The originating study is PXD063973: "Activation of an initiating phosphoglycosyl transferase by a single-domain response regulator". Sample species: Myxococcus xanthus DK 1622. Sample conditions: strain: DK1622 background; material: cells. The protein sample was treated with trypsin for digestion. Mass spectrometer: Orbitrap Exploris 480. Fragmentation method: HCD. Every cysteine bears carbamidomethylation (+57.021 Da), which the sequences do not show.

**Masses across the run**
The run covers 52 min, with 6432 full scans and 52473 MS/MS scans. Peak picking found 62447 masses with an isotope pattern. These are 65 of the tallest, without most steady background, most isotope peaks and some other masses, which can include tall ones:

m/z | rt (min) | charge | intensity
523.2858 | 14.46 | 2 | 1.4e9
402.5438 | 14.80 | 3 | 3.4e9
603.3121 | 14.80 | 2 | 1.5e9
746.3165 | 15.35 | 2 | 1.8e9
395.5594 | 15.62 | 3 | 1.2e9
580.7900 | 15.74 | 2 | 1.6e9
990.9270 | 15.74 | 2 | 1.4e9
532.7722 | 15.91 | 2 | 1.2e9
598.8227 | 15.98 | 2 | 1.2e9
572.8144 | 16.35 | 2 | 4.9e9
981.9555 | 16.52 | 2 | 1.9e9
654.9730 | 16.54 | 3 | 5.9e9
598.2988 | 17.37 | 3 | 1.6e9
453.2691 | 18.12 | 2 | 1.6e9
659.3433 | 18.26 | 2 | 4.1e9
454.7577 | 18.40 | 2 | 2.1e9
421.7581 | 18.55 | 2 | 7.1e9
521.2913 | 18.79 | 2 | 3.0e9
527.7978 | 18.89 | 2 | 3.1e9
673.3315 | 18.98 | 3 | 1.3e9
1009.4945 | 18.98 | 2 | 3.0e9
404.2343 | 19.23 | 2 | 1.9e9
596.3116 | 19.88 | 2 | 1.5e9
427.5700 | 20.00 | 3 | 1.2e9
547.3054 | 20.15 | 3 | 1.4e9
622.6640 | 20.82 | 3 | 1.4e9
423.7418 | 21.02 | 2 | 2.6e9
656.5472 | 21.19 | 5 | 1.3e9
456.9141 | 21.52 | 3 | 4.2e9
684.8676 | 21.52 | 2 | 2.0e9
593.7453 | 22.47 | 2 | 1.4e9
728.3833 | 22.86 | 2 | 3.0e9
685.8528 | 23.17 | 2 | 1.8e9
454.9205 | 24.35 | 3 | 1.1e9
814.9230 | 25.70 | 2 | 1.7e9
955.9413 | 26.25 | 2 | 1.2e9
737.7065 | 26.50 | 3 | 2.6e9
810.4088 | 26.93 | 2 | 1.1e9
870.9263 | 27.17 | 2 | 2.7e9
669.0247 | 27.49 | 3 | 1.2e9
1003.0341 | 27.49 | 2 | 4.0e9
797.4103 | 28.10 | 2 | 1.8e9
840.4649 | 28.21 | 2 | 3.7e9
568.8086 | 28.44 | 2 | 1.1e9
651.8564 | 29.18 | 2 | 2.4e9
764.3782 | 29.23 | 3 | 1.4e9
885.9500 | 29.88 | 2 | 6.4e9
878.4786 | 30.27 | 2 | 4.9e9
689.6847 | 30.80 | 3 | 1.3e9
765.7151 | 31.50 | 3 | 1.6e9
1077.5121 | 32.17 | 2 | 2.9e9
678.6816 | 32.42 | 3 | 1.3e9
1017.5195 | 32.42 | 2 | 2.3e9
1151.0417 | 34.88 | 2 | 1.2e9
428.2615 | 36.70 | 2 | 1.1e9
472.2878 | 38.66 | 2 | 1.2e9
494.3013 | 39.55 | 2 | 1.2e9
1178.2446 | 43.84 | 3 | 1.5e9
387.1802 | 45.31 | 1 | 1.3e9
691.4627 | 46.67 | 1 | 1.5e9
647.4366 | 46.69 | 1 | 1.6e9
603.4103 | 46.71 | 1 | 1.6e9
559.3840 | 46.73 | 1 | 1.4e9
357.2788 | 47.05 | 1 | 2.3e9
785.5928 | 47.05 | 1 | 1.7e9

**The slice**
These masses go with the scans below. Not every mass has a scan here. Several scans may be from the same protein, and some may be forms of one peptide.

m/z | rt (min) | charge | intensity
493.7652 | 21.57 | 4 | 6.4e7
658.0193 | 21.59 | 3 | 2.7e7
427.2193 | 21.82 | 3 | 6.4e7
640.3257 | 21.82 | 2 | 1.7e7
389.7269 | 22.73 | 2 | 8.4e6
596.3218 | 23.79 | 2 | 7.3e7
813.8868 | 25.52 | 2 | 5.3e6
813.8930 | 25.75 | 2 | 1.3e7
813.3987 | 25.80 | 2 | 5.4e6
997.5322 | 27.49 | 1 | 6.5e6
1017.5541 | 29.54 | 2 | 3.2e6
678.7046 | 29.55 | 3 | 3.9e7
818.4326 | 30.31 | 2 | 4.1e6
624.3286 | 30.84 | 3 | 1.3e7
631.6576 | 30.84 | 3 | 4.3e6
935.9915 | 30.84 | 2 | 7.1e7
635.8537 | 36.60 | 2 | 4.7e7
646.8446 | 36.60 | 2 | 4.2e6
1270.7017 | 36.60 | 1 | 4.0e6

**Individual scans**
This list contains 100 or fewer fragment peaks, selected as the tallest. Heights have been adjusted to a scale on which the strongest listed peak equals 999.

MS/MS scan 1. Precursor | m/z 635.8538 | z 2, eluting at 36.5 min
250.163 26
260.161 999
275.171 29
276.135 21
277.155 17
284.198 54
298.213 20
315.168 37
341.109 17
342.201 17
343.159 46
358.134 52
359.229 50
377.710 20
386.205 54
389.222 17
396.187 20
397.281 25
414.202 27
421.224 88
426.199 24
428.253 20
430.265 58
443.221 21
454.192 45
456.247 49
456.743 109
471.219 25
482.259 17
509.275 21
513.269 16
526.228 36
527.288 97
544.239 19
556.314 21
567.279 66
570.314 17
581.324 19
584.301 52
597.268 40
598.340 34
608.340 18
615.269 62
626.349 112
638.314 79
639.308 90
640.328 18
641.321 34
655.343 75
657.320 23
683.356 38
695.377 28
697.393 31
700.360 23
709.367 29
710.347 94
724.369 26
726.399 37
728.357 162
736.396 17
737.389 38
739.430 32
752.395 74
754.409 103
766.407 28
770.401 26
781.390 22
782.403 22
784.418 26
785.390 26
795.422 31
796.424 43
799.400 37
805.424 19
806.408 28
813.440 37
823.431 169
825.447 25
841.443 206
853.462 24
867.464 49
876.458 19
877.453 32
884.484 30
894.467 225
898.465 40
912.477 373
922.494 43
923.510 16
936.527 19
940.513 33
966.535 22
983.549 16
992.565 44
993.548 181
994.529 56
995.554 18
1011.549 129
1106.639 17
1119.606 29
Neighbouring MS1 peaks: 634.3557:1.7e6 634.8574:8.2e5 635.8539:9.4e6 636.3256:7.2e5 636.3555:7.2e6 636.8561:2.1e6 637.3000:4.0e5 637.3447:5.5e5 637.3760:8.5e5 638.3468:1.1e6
Peptide call: ASVQGGDLLAVLQ (very high)
Peaks accounted for: 260.161 (y2); 284.198 (int(LAV)); 298.213 (int(LLA)); 315.168 (int(SVQ)); 342.201 (y3-NH3); 343.159 (int(GGDL)); 358.134 (int(QGGD)); 359.229 (y3); 386.205 (b4); 397.281 (int(LLAV)); 426.199 (b5-NH3); 430.265 (y4); 443.221 (b5); 597.268 (b7-H2O); 615.269 (b7); 700.360 (a8); 710.347 (b8-H2O); 728.357 (b8); 823.431 (b9-H2O); 841.443 (b9); 884.484 (a10); 894.467 (b10-H2O); 912.477 (b10); 983.549 (a11); 993.548 (b11-H2O); 994.529 (b11-NH3); 995.554 (y10-H2O); 1011.549 (b11)

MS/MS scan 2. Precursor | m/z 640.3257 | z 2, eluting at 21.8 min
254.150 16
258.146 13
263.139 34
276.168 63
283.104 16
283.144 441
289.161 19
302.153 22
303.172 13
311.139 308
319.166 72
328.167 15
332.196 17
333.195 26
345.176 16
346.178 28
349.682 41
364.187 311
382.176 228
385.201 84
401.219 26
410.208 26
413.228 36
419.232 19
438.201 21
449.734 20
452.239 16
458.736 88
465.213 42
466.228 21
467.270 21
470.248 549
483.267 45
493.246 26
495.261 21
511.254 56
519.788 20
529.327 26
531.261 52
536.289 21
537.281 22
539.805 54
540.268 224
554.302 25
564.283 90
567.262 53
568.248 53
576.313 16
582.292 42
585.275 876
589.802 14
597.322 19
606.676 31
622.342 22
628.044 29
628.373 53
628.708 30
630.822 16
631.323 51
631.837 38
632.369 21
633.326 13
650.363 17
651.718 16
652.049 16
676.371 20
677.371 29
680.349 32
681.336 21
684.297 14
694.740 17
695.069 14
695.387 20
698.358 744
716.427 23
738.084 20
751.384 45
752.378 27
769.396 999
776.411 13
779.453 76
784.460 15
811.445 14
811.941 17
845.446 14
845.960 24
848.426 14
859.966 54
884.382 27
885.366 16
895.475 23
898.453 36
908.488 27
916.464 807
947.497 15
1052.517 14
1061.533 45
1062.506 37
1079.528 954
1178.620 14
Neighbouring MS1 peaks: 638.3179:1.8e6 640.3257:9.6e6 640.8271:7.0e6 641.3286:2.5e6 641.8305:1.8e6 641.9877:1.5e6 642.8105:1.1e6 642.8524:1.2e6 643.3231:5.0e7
Peptide call: TVYFALN[+0.9840]GHTR (very high)
Peaks accounted for: 263.139 (int(VY)); 276.168 (y2); 283.144 (int(YF-CO)); 311.139 (int(YF)); 332.196 (int(FAL)); 346.178 (b3-H2O); 349.682 (y6++); 364.187 (b3); 382.176 (int(YFA)); 385.201 (y7++); 410.208 (int(VYF)); 413.228 (y3); 449.734 (y8-H2O++); 452.239 (y4-H2O); 458.736 (y8++); 470.248 (y4); 493.246 (b4-H2O); 495.261 (int(YFAL)); 511.254 (b4); 531.261 (y9-H2O++); 540.268 (y9++); 564.283 (b5-H2O); 567.262 (y5-H2O); 568.248 (y5-NH3); 582.292 (b5); 585.275 (y5); 589.802 (y10++); 631.323 (p-H2O++); 677.371 (b6-H2O); 680.349 (y6-H2O); 681.336 (y6-NH3); 698.358 (y6); 751.384 (y7-H2O); 769.396 (y7); 898.453 (y8-H2O); 916.464 (y8); 1062.506 (y9-NH3); 1079.528 (y9)

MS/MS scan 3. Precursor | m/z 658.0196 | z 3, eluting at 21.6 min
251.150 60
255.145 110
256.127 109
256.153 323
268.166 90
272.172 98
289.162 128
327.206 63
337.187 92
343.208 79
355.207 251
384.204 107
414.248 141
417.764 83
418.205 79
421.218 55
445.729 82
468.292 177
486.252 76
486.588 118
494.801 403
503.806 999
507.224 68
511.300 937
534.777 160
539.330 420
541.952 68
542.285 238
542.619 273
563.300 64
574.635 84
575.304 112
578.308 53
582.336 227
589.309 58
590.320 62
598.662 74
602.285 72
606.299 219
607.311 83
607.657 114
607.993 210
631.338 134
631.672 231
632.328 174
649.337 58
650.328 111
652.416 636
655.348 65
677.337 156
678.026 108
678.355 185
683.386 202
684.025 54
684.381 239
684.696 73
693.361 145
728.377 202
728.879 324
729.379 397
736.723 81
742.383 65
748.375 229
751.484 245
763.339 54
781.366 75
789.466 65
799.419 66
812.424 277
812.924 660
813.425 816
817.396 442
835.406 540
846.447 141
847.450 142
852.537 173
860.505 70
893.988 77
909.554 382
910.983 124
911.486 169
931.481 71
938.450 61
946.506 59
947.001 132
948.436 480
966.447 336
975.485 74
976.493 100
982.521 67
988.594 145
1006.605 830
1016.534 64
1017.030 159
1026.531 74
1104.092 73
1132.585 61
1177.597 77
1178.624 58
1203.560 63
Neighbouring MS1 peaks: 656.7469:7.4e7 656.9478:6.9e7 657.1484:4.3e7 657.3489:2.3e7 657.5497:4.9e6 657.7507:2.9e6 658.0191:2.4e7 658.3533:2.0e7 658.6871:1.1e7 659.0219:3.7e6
Peptide call: ANPSHVAASMPGTVIALHAK (very high)
Peaks accounted for: 251.150 (int(LH)); 255.145 (a3); 256.127 (int(PGT)); 355.207 (y3); 417.764 (y8-H2O++); 418.205 (b9++); 421.218 (int(PSHV)); 468.292 (y4); 494.801 (y10-H2O++); 503.806 (y10++); 507.224 (b5); 539.330 (y5); 578.308 (a6); 602.285 (b13-H2O++); 606.299 (b6); 652.416 (y6); 677.337 (b7); 748.375 (b8); 751.484 (y7); 817.396 (b9-H2O); 835.406 (b9); 852.537 (y8); 893.988 (y18++); 909.554 (y9); 938.450 (a10); 948.436 (b10-H2O); 966.447 (b10); 988.594 (y10-H2O); 1006.605 (y10); 1203.560 (b13-H2O)

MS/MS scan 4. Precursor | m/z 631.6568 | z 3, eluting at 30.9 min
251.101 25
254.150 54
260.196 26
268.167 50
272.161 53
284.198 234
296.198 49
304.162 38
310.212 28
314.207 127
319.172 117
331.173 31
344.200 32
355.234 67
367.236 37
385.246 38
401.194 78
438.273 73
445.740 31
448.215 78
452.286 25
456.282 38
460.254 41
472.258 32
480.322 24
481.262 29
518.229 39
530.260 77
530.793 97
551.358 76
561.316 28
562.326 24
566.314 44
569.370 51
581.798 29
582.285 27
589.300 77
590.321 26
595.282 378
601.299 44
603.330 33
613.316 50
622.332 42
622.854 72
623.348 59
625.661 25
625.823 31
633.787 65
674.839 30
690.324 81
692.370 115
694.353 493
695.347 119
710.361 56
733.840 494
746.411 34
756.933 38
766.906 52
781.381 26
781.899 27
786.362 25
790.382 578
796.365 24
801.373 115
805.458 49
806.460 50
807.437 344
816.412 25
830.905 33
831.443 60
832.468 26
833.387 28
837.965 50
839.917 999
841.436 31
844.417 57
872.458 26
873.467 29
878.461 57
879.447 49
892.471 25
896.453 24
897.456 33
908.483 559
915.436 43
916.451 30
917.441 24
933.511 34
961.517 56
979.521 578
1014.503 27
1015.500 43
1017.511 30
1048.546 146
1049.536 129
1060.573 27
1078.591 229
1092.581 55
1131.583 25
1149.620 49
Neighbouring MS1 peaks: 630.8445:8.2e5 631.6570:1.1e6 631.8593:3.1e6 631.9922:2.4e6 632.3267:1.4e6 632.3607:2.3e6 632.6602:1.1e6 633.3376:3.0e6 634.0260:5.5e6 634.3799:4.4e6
Peptide call: TLVISLSAVGEPDEEGVR + a sodium ion in place of a proton (+21.982 Da) (site open) (high)
Peaks accounted for: 254.150 (int(LSA-H2O)); 272.161 (int(LSA)); 296.198 (b3-H2O); 314.207 (b3); 401.194 (y7++); 460.254 (y4); 589.300 (y5); 625.661 (p-H2O+++); 633.787 (y12++); 690.324 (y13++); 733.840 (y14++); 781.381 (y15-H2O++); 790.382 (y15++); 801.373 (y7); 830.905 (y16-H2O++); 839.917 (y16++); 896.453 (y17++); 1092.581 (b11)

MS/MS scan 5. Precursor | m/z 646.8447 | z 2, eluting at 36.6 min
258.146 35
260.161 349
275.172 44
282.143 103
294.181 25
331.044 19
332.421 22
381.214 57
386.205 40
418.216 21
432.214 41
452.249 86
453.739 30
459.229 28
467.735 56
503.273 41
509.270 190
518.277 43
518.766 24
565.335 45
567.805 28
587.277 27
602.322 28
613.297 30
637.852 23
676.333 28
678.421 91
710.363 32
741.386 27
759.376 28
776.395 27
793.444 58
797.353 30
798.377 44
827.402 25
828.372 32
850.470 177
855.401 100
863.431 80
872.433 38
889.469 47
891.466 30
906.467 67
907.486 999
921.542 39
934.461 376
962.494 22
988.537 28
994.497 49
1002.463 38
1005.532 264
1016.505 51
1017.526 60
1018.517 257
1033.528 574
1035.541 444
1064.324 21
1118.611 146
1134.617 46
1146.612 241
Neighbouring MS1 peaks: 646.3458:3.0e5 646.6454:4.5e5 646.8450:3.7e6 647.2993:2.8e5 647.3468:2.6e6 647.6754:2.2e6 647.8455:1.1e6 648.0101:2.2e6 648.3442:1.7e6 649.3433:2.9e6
Peptide call: no confident match

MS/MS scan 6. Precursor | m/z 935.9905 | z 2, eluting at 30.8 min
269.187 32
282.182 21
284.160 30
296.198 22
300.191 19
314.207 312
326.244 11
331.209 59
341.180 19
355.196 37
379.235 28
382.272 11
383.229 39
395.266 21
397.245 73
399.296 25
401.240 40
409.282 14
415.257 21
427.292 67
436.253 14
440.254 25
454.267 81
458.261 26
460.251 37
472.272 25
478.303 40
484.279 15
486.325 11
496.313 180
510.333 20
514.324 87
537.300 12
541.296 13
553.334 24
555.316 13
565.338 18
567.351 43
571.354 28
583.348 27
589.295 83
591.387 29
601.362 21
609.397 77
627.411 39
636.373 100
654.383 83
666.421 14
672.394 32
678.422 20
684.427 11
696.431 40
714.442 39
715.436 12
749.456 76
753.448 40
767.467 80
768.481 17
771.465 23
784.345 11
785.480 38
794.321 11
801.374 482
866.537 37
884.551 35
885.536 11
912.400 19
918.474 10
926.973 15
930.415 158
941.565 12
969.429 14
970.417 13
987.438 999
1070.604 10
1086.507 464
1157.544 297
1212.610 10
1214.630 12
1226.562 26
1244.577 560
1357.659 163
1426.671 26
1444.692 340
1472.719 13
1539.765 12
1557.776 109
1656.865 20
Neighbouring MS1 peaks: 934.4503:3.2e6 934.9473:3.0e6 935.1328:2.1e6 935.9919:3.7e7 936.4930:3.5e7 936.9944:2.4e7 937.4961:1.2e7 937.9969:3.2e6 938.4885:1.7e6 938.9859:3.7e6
Compared with scan 4, this peptide measures about 21.98 Da lighter. Recurring here: scan 4's b3, y4, y5 and y7. Moved by the same mass: that scan's b11 to 1070.604.
Peptide call: TLVISLSAVGEPDEEGVR (very high)
Peaks accounted for: 282.182 (int(VIS-H2O)); 296.198 (b3-H2O); 300.191 (int(VIS)); 314.207 (b3); 326.244 (int(LVI)); 331.209 (y3); 399.296 (a4); 401.240 (int(ISLS)); 409.282 (b4-H2O); 427.292 (b4); 460.251 (y4); 496.313 (b5-H2O); 514.324 (b5); 589.295 (y5); 609.397 (b6-H2O); 627.411 (b6); 696.431 (b7-H2O); 714.442 (b7); 767.467 (b8-H2O); 784.345 (y7-NH3); 785.480 (b8); 801.374 (y7); 866.537 (b9-H2O); 884.551 (b9); 912.400 (y8-H2O); 930.415 (y8); 941.565 (b10); 969.429 (y9-H2O); 970.417 (y9-NH3); 987.438 (y9); 1070.604 (b11); 1086.507 (y10); 1157.544 (y11); 1226.562 (y12-H2O); 1244.577 (y12); 1357.659 (y13); 1426.671 (y14-H2O); 1444.692 (y14); 1539.765 (y15-H2O); 1557.776 (y15)

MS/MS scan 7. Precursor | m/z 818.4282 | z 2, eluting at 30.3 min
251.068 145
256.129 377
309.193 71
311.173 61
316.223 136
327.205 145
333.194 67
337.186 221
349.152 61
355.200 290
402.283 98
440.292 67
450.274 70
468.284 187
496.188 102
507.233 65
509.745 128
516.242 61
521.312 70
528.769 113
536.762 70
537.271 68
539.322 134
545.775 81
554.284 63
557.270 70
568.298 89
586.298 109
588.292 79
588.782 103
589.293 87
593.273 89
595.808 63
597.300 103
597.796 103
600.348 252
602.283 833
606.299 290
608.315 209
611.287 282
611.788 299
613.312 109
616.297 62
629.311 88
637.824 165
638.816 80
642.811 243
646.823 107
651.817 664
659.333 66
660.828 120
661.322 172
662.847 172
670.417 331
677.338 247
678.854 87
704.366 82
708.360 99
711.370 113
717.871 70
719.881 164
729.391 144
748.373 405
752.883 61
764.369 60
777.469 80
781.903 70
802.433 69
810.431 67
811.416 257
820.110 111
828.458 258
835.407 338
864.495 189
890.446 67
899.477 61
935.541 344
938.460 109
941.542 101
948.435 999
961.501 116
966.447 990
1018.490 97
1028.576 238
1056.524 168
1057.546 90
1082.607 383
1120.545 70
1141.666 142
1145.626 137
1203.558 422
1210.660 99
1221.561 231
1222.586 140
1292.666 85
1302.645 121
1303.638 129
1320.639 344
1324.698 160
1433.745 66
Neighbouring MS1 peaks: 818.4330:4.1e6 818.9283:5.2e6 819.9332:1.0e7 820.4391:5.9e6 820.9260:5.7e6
Against scan 3, this peptide measures about 336.20 Da lighter. Recurring here: that scan's b5, b6, b7, b8, b9 and b10. Shifted by that mass: that scan's y6 to 316.223 (y3 here), y10 to 670.417 (y7 here).
Peptide call: ANPSHVAASMPGTVIAL (very high)
Peaks accounted for: 256.129 (int(PGT)); 316.223 (y3); 355.200 (int(PGTV)); 468.284 (int(PGTVI)); 507.233 (b5); 539.322 (int(PGTVIA)); 588.292 (b6-H2O); 602.283 (b13-H2O++); 606.299 (b6); 611.287 (b13++); 611.788 (b13++ M+1); 651.817 (b14-H2O++); 659.333 (b7-H2O); 660.828 (b14++); 670.417 (y7); 677.338 (b7); 708.360 (b15-H2O++); 748.373 (b8); 752.883 (b16++); 835.407 (b9); 948.435 (b10-H2O); 966.447 (b10); 1203.558 (b13-H2O); 1221.561 (b13); 1302.645 (b14-H2O); 1303.638 (b14-H2O M+1); 1320.639 (b14)

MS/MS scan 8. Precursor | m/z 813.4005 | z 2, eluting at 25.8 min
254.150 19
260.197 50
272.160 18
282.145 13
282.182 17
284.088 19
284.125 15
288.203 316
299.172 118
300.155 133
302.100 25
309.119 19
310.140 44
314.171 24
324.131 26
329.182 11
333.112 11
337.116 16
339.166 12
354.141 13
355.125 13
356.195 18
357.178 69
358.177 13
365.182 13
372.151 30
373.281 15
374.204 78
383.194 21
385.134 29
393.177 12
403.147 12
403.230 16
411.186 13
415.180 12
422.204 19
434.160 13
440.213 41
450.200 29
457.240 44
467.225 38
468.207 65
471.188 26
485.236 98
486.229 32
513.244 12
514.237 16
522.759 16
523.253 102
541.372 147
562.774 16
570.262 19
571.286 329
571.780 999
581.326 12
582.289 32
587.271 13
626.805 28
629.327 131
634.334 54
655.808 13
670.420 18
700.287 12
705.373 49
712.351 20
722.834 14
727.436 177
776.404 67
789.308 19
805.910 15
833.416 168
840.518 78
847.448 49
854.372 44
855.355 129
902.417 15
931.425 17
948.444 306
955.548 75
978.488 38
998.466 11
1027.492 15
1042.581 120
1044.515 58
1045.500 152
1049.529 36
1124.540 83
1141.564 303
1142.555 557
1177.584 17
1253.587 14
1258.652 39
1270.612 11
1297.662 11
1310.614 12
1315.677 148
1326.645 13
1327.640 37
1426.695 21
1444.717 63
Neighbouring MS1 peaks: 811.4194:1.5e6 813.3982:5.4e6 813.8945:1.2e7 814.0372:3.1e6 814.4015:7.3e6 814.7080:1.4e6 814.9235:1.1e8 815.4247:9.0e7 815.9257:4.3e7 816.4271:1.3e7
Peptide call: GELGQPPNGFPEDLR (very high)
Peaks accounted for: 272.160 (a3); 282.145 (b3-H2O); 288.203 (y2); 299.172 (int(LGQ)); 300.155 (b3); 329.182 (a4); 339.166 (b4-H2O); 357.178 (b4); 403.230 (y3); 457.240 (a5); 467.225 (b5-H2O); 468.207 (b5-NH3); 485.236 (b5); 513.244 (int(PPNGF)); 522.759 (y9++); 562.774 (y10-NH3++); 571.286 (y10++); 582.289 (b6); 626.805 (y11-NH3++); 629.327 (y5); 833.416 (y7); 1027.492 (y9-NH3); 1044.515 (y9); 1124.540 (y10-NH3); 1141.564 (y10); 1326.645 (y12)

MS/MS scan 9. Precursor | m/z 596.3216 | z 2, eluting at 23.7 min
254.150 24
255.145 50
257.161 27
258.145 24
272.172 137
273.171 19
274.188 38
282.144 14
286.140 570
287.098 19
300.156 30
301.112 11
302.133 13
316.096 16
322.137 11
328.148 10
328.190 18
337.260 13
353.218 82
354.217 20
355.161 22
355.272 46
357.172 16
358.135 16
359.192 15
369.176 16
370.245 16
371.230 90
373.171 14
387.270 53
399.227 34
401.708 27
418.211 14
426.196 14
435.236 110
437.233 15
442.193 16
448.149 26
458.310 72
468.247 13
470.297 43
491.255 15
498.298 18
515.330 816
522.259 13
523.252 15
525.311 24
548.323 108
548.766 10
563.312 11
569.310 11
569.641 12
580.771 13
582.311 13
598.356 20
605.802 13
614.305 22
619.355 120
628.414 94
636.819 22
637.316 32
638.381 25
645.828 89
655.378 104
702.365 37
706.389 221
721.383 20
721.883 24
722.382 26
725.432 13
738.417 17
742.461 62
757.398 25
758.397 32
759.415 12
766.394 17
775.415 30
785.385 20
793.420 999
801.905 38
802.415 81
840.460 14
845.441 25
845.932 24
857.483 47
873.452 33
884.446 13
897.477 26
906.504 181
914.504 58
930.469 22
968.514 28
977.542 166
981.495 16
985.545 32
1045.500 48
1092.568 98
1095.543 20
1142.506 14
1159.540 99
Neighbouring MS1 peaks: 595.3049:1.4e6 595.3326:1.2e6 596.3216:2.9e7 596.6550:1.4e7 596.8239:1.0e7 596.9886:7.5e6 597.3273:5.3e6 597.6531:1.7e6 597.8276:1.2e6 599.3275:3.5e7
Peptide call: VDAISSALYPR (low); VDALSSALYPR (low)
The I/L forms fit the peaks equally well.
Fragments explained for the first candidate: 255.145 (y2-NH3); 258.145 (a3); 272.172 (y2); 286.140 (b3); 300.156 (int(DAI)); 359.192 (int(AISS)); 371.230 (a4); 399.227 (b4); 418.211 (y3-NH3); 435.236 (y3); 468.247 (b5-H2O); 548.323 (y4); 619.355 (y5); 706.389 (y6); 775.415 (y7-H2O); 793.420 (y7); 906.504 (y8); 977.542 (y9); 1092.568 (y10)
Likely co-fragmented peptide: KLLDQGM[+15.9949]AGDNIGALVR [z=3] - 274.188 (y2); 355.272 (b3); 387.270 (y3); 458.310 (y4); 470.297 (b4); 515.330 (y5); 598.356 (b5); 628.414 (y6); 655.378 (b6); 742.461 (y7); 802.415 (b7); 857.483 (y8); 873.452 (b8); 914.504 (y9); 930.469 (b9); 985.545 (y10); 1045.500 (b10); 1159.540 (b11)

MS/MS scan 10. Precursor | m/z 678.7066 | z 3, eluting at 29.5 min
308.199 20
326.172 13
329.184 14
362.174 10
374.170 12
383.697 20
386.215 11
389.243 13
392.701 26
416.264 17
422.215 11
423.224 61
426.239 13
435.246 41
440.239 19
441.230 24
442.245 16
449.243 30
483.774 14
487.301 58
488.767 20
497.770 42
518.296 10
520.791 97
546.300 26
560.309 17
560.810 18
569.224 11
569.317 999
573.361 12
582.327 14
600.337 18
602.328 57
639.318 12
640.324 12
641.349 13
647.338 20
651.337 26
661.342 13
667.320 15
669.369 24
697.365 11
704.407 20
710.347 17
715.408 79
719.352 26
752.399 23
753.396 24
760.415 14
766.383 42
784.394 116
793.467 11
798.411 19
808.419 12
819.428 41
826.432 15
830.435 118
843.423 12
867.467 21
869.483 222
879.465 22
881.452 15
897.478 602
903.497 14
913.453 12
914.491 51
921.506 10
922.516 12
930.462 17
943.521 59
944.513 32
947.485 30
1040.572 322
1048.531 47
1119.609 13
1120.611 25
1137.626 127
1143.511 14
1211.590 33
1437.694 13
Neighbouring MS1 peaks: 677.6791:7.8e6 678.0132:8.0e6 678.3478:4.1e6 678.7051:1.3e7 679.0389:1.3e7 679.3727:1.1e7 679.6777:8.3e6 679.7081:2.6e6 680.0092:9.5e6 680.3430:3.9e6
Peptide call: VEGRPSASLPPLDLDALQR (very high)
Peaks accounted for: 308.199 (int(LPP)); 326.172 (int(PLD)); 383.697 (b8-H2O++); 392.701 (b8++); 416.264 (y3); 423.224 (int(PPLD)); 440.239 (b9-H2O++); 442.245 (b4); 449.243 (b9++); 487.301 (y4); 488.767 (b10-H2O++); 497.770 (b10++); 520.791 (y9++); 546.300 (b11++); 560.309 (y10-H2O++); 560.810 (y10-H2O++ M+1); 569.317 (y10++); 602.328 (y5); 651.337 (int(PPLDLD)); 669.369 (y12++); 697.365 (b7); 715.408 (y6); 766.383 (b8-H2O); 784.394 (b8); 830.435 (y7); 869.483 (a9); 879.465 (b9-H2O); 897.478 (b9); 903.497 (y17++); 943.521 (y8); 1040.572 (y9); 1119.609 (y10-H2O); 1120.611 (y10-NH3); 1137.626 (y10)
Likely co-fragmented peptide: LLTTGNPEYTQDMALLEK [z=3] - 573.361 (y5); 600.337 (b6); 819.428 (y7); 826.432 (b8); 947.485 (y8); 1048.531 (y9); 1211.590 (y10); 1437.694 (y12)

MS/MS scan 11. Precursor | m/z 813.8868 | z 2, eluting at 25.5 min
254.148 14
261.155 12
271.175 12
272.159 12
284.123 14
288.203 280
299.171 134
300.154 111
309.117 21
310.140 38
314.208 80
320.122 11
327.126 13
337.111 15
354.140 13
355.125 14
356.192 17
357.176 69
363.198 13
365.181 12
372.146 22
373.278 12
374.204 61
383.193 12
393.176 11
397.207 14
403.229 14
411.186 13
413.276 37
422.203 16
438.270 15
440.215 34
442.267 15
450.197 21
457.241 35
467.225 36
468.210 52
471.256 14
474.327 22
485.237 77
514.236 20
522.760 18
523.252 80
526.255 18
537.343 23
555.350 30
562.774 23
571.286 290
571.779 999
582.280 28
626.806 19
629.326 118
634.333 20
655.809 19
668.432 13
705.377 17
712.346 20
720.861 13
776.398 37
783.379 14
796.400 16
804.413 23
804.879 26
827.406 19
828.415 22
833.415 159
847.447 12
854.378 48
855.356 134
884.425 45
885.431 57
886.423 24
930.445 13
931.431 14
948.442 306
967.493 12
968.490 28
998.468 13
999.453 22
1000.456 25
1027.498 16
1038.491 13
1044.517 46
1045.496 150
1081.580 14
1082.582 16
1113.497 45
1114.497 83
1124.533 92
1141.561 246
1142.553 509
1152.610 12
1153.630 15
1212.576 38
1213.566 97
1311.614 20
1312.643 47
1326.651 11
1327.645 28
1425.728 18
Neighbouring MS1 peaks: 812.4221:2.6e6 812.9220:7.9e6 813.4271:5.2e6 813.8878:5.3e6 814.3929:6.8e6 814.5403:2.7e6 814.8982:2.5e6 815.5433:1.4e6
Relative to scan 8, the neutral mass is about 0.97 Da heavier. The peaks in common include that scan's b3, b4, b5, y2, y3, y5 and y7. Shifted by that mass, divided by the ion's charge: scan 8's y9 to 1045.496, y9++ to 523.252, y10 to 1142.553, y10++ to 571.779, y12 to 1327.645.
Peptide call: GELGQPPN[+0.9840]GFPEDLR (high)
Peaks accounted for: 271.175 (y2-NH3); 272.159 (a3); 288.203 (y2); 299.171 (int(LGQ)); 300.154 (b3); 310.140 (int(PPN[+0.9840])); 320.122 (int(N[+0.9840]GF)); 357.176 (b4); 403.229 (y3); 457.241 (a5); 467.225 (b5-H2O); 468.210 (b5-NH3); 485.237 (b5); 523.252 (y9++); 562.774 (y10-H2O++); 571.779 (y10++); 626.806 (y11-H2O++); 629.326 (y5); 655.809 (y12-NH3++); 712.346 (y13-NH3++); 720.861 (y13++); 776.398 (y6); 804.879 (p-H2O++); 833.415 (y7); 930.445 (y8-H2O); 948.442 (y8); 998.468 (b10); 1027.498 (y9-H2O); 1045.496 (y9); 1124.533 (y10-H2O); 1142.553 (y10); 1327.645 (y12)

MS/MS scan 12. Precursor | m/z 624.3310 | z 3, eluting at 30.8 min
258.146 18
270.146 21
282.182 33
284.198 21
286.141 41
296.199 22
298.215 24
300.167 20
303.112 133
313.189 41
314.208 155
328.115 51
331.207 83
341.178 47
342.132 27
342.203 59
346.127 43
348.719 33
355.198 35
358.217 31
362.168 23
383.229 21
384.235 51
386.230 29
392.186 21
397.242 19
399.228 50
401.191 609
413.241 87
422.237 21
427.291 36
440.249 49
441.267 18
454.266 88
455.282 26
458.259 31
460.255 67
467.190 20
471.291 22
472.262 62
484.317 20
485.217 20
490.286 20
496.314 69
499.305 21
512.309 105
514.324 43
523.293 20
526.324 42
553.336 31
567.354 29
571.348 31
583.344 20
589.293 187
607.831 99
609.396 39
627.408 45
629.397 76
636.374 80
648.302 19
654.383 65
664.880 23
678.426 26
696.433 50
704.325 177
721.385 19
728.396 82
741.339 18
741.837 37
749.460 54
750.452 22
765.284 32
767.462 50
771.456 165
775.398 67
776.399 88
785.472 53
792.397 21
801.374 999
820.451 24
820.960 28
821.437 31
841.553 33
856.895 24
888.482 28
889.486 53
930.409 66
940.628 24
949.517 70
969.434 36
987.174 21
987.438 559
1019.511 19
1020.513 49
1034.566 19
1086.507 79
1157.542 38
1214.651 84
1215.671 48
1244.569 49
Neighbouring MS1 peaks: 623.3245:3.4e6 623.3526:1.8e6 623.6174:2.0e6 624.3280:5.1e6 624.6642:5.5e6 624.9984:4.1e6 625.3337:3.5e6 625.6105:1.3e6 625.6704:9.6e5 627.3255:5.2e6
The same neutral mass as scan 6, in a different charge state and at about the same time. Shared peaks include that scan's y4, y5, y7, y8, y9, y10, y11 and y12.
Peptide call: TLVISLSAVGEPDEEGVR (very high)
Peaks accounted for: 258.146 (int(SAV)); 286.141 (int(VGE)); 296.199 (b3-H2O); 314.208 (b3); 331.207 (y3); 342.132 (int(EPD)); 392.186 (y7-H2O++); 401.191 (y7++); 427.291 (b4); 460.255 (y4); 485.217 (y9-H2O++); 496.314 (b5-H2O); 514.324 (b5); 589.293 (y5); 609.396 (b6-H2O); 627.408 (b6); 696.433 (b7-H2O); 704.325 (y6); 767.462 (b8-H2O); 785.472 (b8); 801.374 (y7); 930.409 (y8); 969.434 (y9-H2O); 987.438 (y9); 1086.507 (y10); 1157.542 (y11); 1244.569 (y12)

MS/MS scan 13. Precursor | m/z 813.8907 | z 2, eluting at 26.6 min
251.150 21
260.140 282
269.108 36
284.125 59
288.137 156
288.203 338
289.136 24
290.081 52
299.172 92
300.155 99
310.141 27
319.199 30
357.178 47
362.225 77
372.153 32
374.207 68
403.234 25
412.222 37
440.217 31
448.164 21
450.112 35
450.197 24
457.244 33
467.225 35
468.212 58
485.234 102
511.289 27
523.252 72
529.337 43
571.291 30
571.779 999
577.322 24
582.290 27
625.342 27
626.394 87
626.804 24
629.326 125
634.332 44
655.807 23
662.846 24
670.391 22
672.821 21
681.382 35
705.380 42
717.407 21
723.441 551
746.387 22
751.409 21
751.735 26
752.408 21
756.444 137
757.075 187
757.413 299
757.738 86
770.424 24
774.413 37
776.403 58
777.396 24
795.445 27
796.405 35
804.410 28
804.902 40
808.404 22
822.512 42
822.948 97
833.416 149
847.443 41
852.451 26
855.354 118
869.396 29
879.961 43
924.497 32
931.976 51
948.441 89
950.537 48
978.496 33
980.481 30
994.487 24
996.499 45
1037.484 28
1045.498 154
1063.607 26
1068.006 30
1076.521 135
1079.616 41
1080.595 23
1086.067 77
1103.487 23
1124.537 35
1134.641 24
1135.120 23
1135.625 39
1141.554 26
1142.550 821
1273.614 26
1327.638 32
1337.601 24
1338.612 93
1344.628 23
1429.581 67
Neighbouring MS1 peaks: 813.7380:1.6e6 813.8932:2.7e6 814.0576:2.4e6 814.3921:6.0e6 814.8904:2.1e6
The same precursor as scan 11. Shared peaks include that scan's y6, y7, y8, y9, y9++, y10, y10++ and y12.
Peptide call: GELGQPPN[+0.9840]GFPEDLR (very high)
Peaks accounted for: 288.203 (y2); 299.172 (int(LGQ)); 300.155 (b3); 310.141 (int(PPN[+0.9840])); 357.178 (b4); 403.234 (y3); 457.244 (a5); 467.225 (b5-H2O); 468.212 (b5-NH3); 485.234 (b5); 523.252 (y9++); 571.779 (y10++); 582.290 (b6); 626.804 (y11-H2O++); 629.326 (y5); 655.807 (y12-NH3++); 776.403 (y6); 833.416 (y7); 948.441 (y8); 1045.498 (y9); 1124.537 (y10-H2O); 1142.550 (y10); 1327.638 (y12)

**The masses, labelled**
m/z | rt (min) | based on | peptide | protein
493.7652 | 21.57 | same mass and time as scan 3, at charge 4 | ANPSHVAASMPGTVIALHAK | pyc
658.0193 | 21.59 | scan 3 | ANPSHVAASMPGTVIALHAK | pyc
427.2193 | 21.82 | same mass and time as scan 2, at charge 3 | TVYFALN[+0.9840]GHTR | pyc
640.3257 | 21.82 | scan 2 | TVYFALN[+0.9840]GHTR | pyc
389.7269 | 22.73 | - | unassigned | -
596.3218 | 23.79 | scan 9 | VDAISSALYPR (I or L uncertain) | pyc
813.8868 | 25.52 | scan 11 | GELGQPPN[+0.9840]GFPEDLR | pyc
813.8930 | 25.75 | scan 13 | GELGQPPN[+0.9840]GFPEDLR | pyc
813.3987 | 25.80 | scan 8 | GELGQPPNGFPEDLR | pyc
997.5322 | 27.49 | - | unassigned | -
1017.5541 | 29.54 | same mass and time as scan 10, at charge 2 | VEGRPSASLPPLDLDALQR | pyc
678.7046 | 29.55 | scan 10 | VEGRPSASLPPLDLDALQR | pyc
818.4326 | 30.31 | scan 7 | ANPSHVAASMPGTVIAL | pyc
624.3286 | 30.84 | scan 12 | TLVISLSAVGEPDEEGVR | pyc
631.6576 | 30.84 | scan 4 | TLVISLSAVGEPDEEGVR + a sodium ion in place of a proton (+21.982 Da) (site open) | pyc
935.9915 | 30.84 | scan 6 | TLVISLSAVGEPDEEGVR | pyc
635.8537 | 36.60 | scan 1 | ASVQGGDLLAVLQ | pyc
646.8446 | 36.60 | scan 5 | unassigned | -
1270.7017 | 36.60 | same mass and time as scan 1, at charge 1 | ASVQGGDLLAVLQ | pyc

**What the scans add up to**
- Scans 1, 2, 3, 4, 6, 7, 8, 9, 10, 11, 12 and 13: 8 peptides of Pyruvate carboxylase (pyc, Q1D5L2). These scans cover residues 936-950, 960-978, 991-1001, 1043-1071, 1093-1112 and 1152-1164 of its 1164 residues.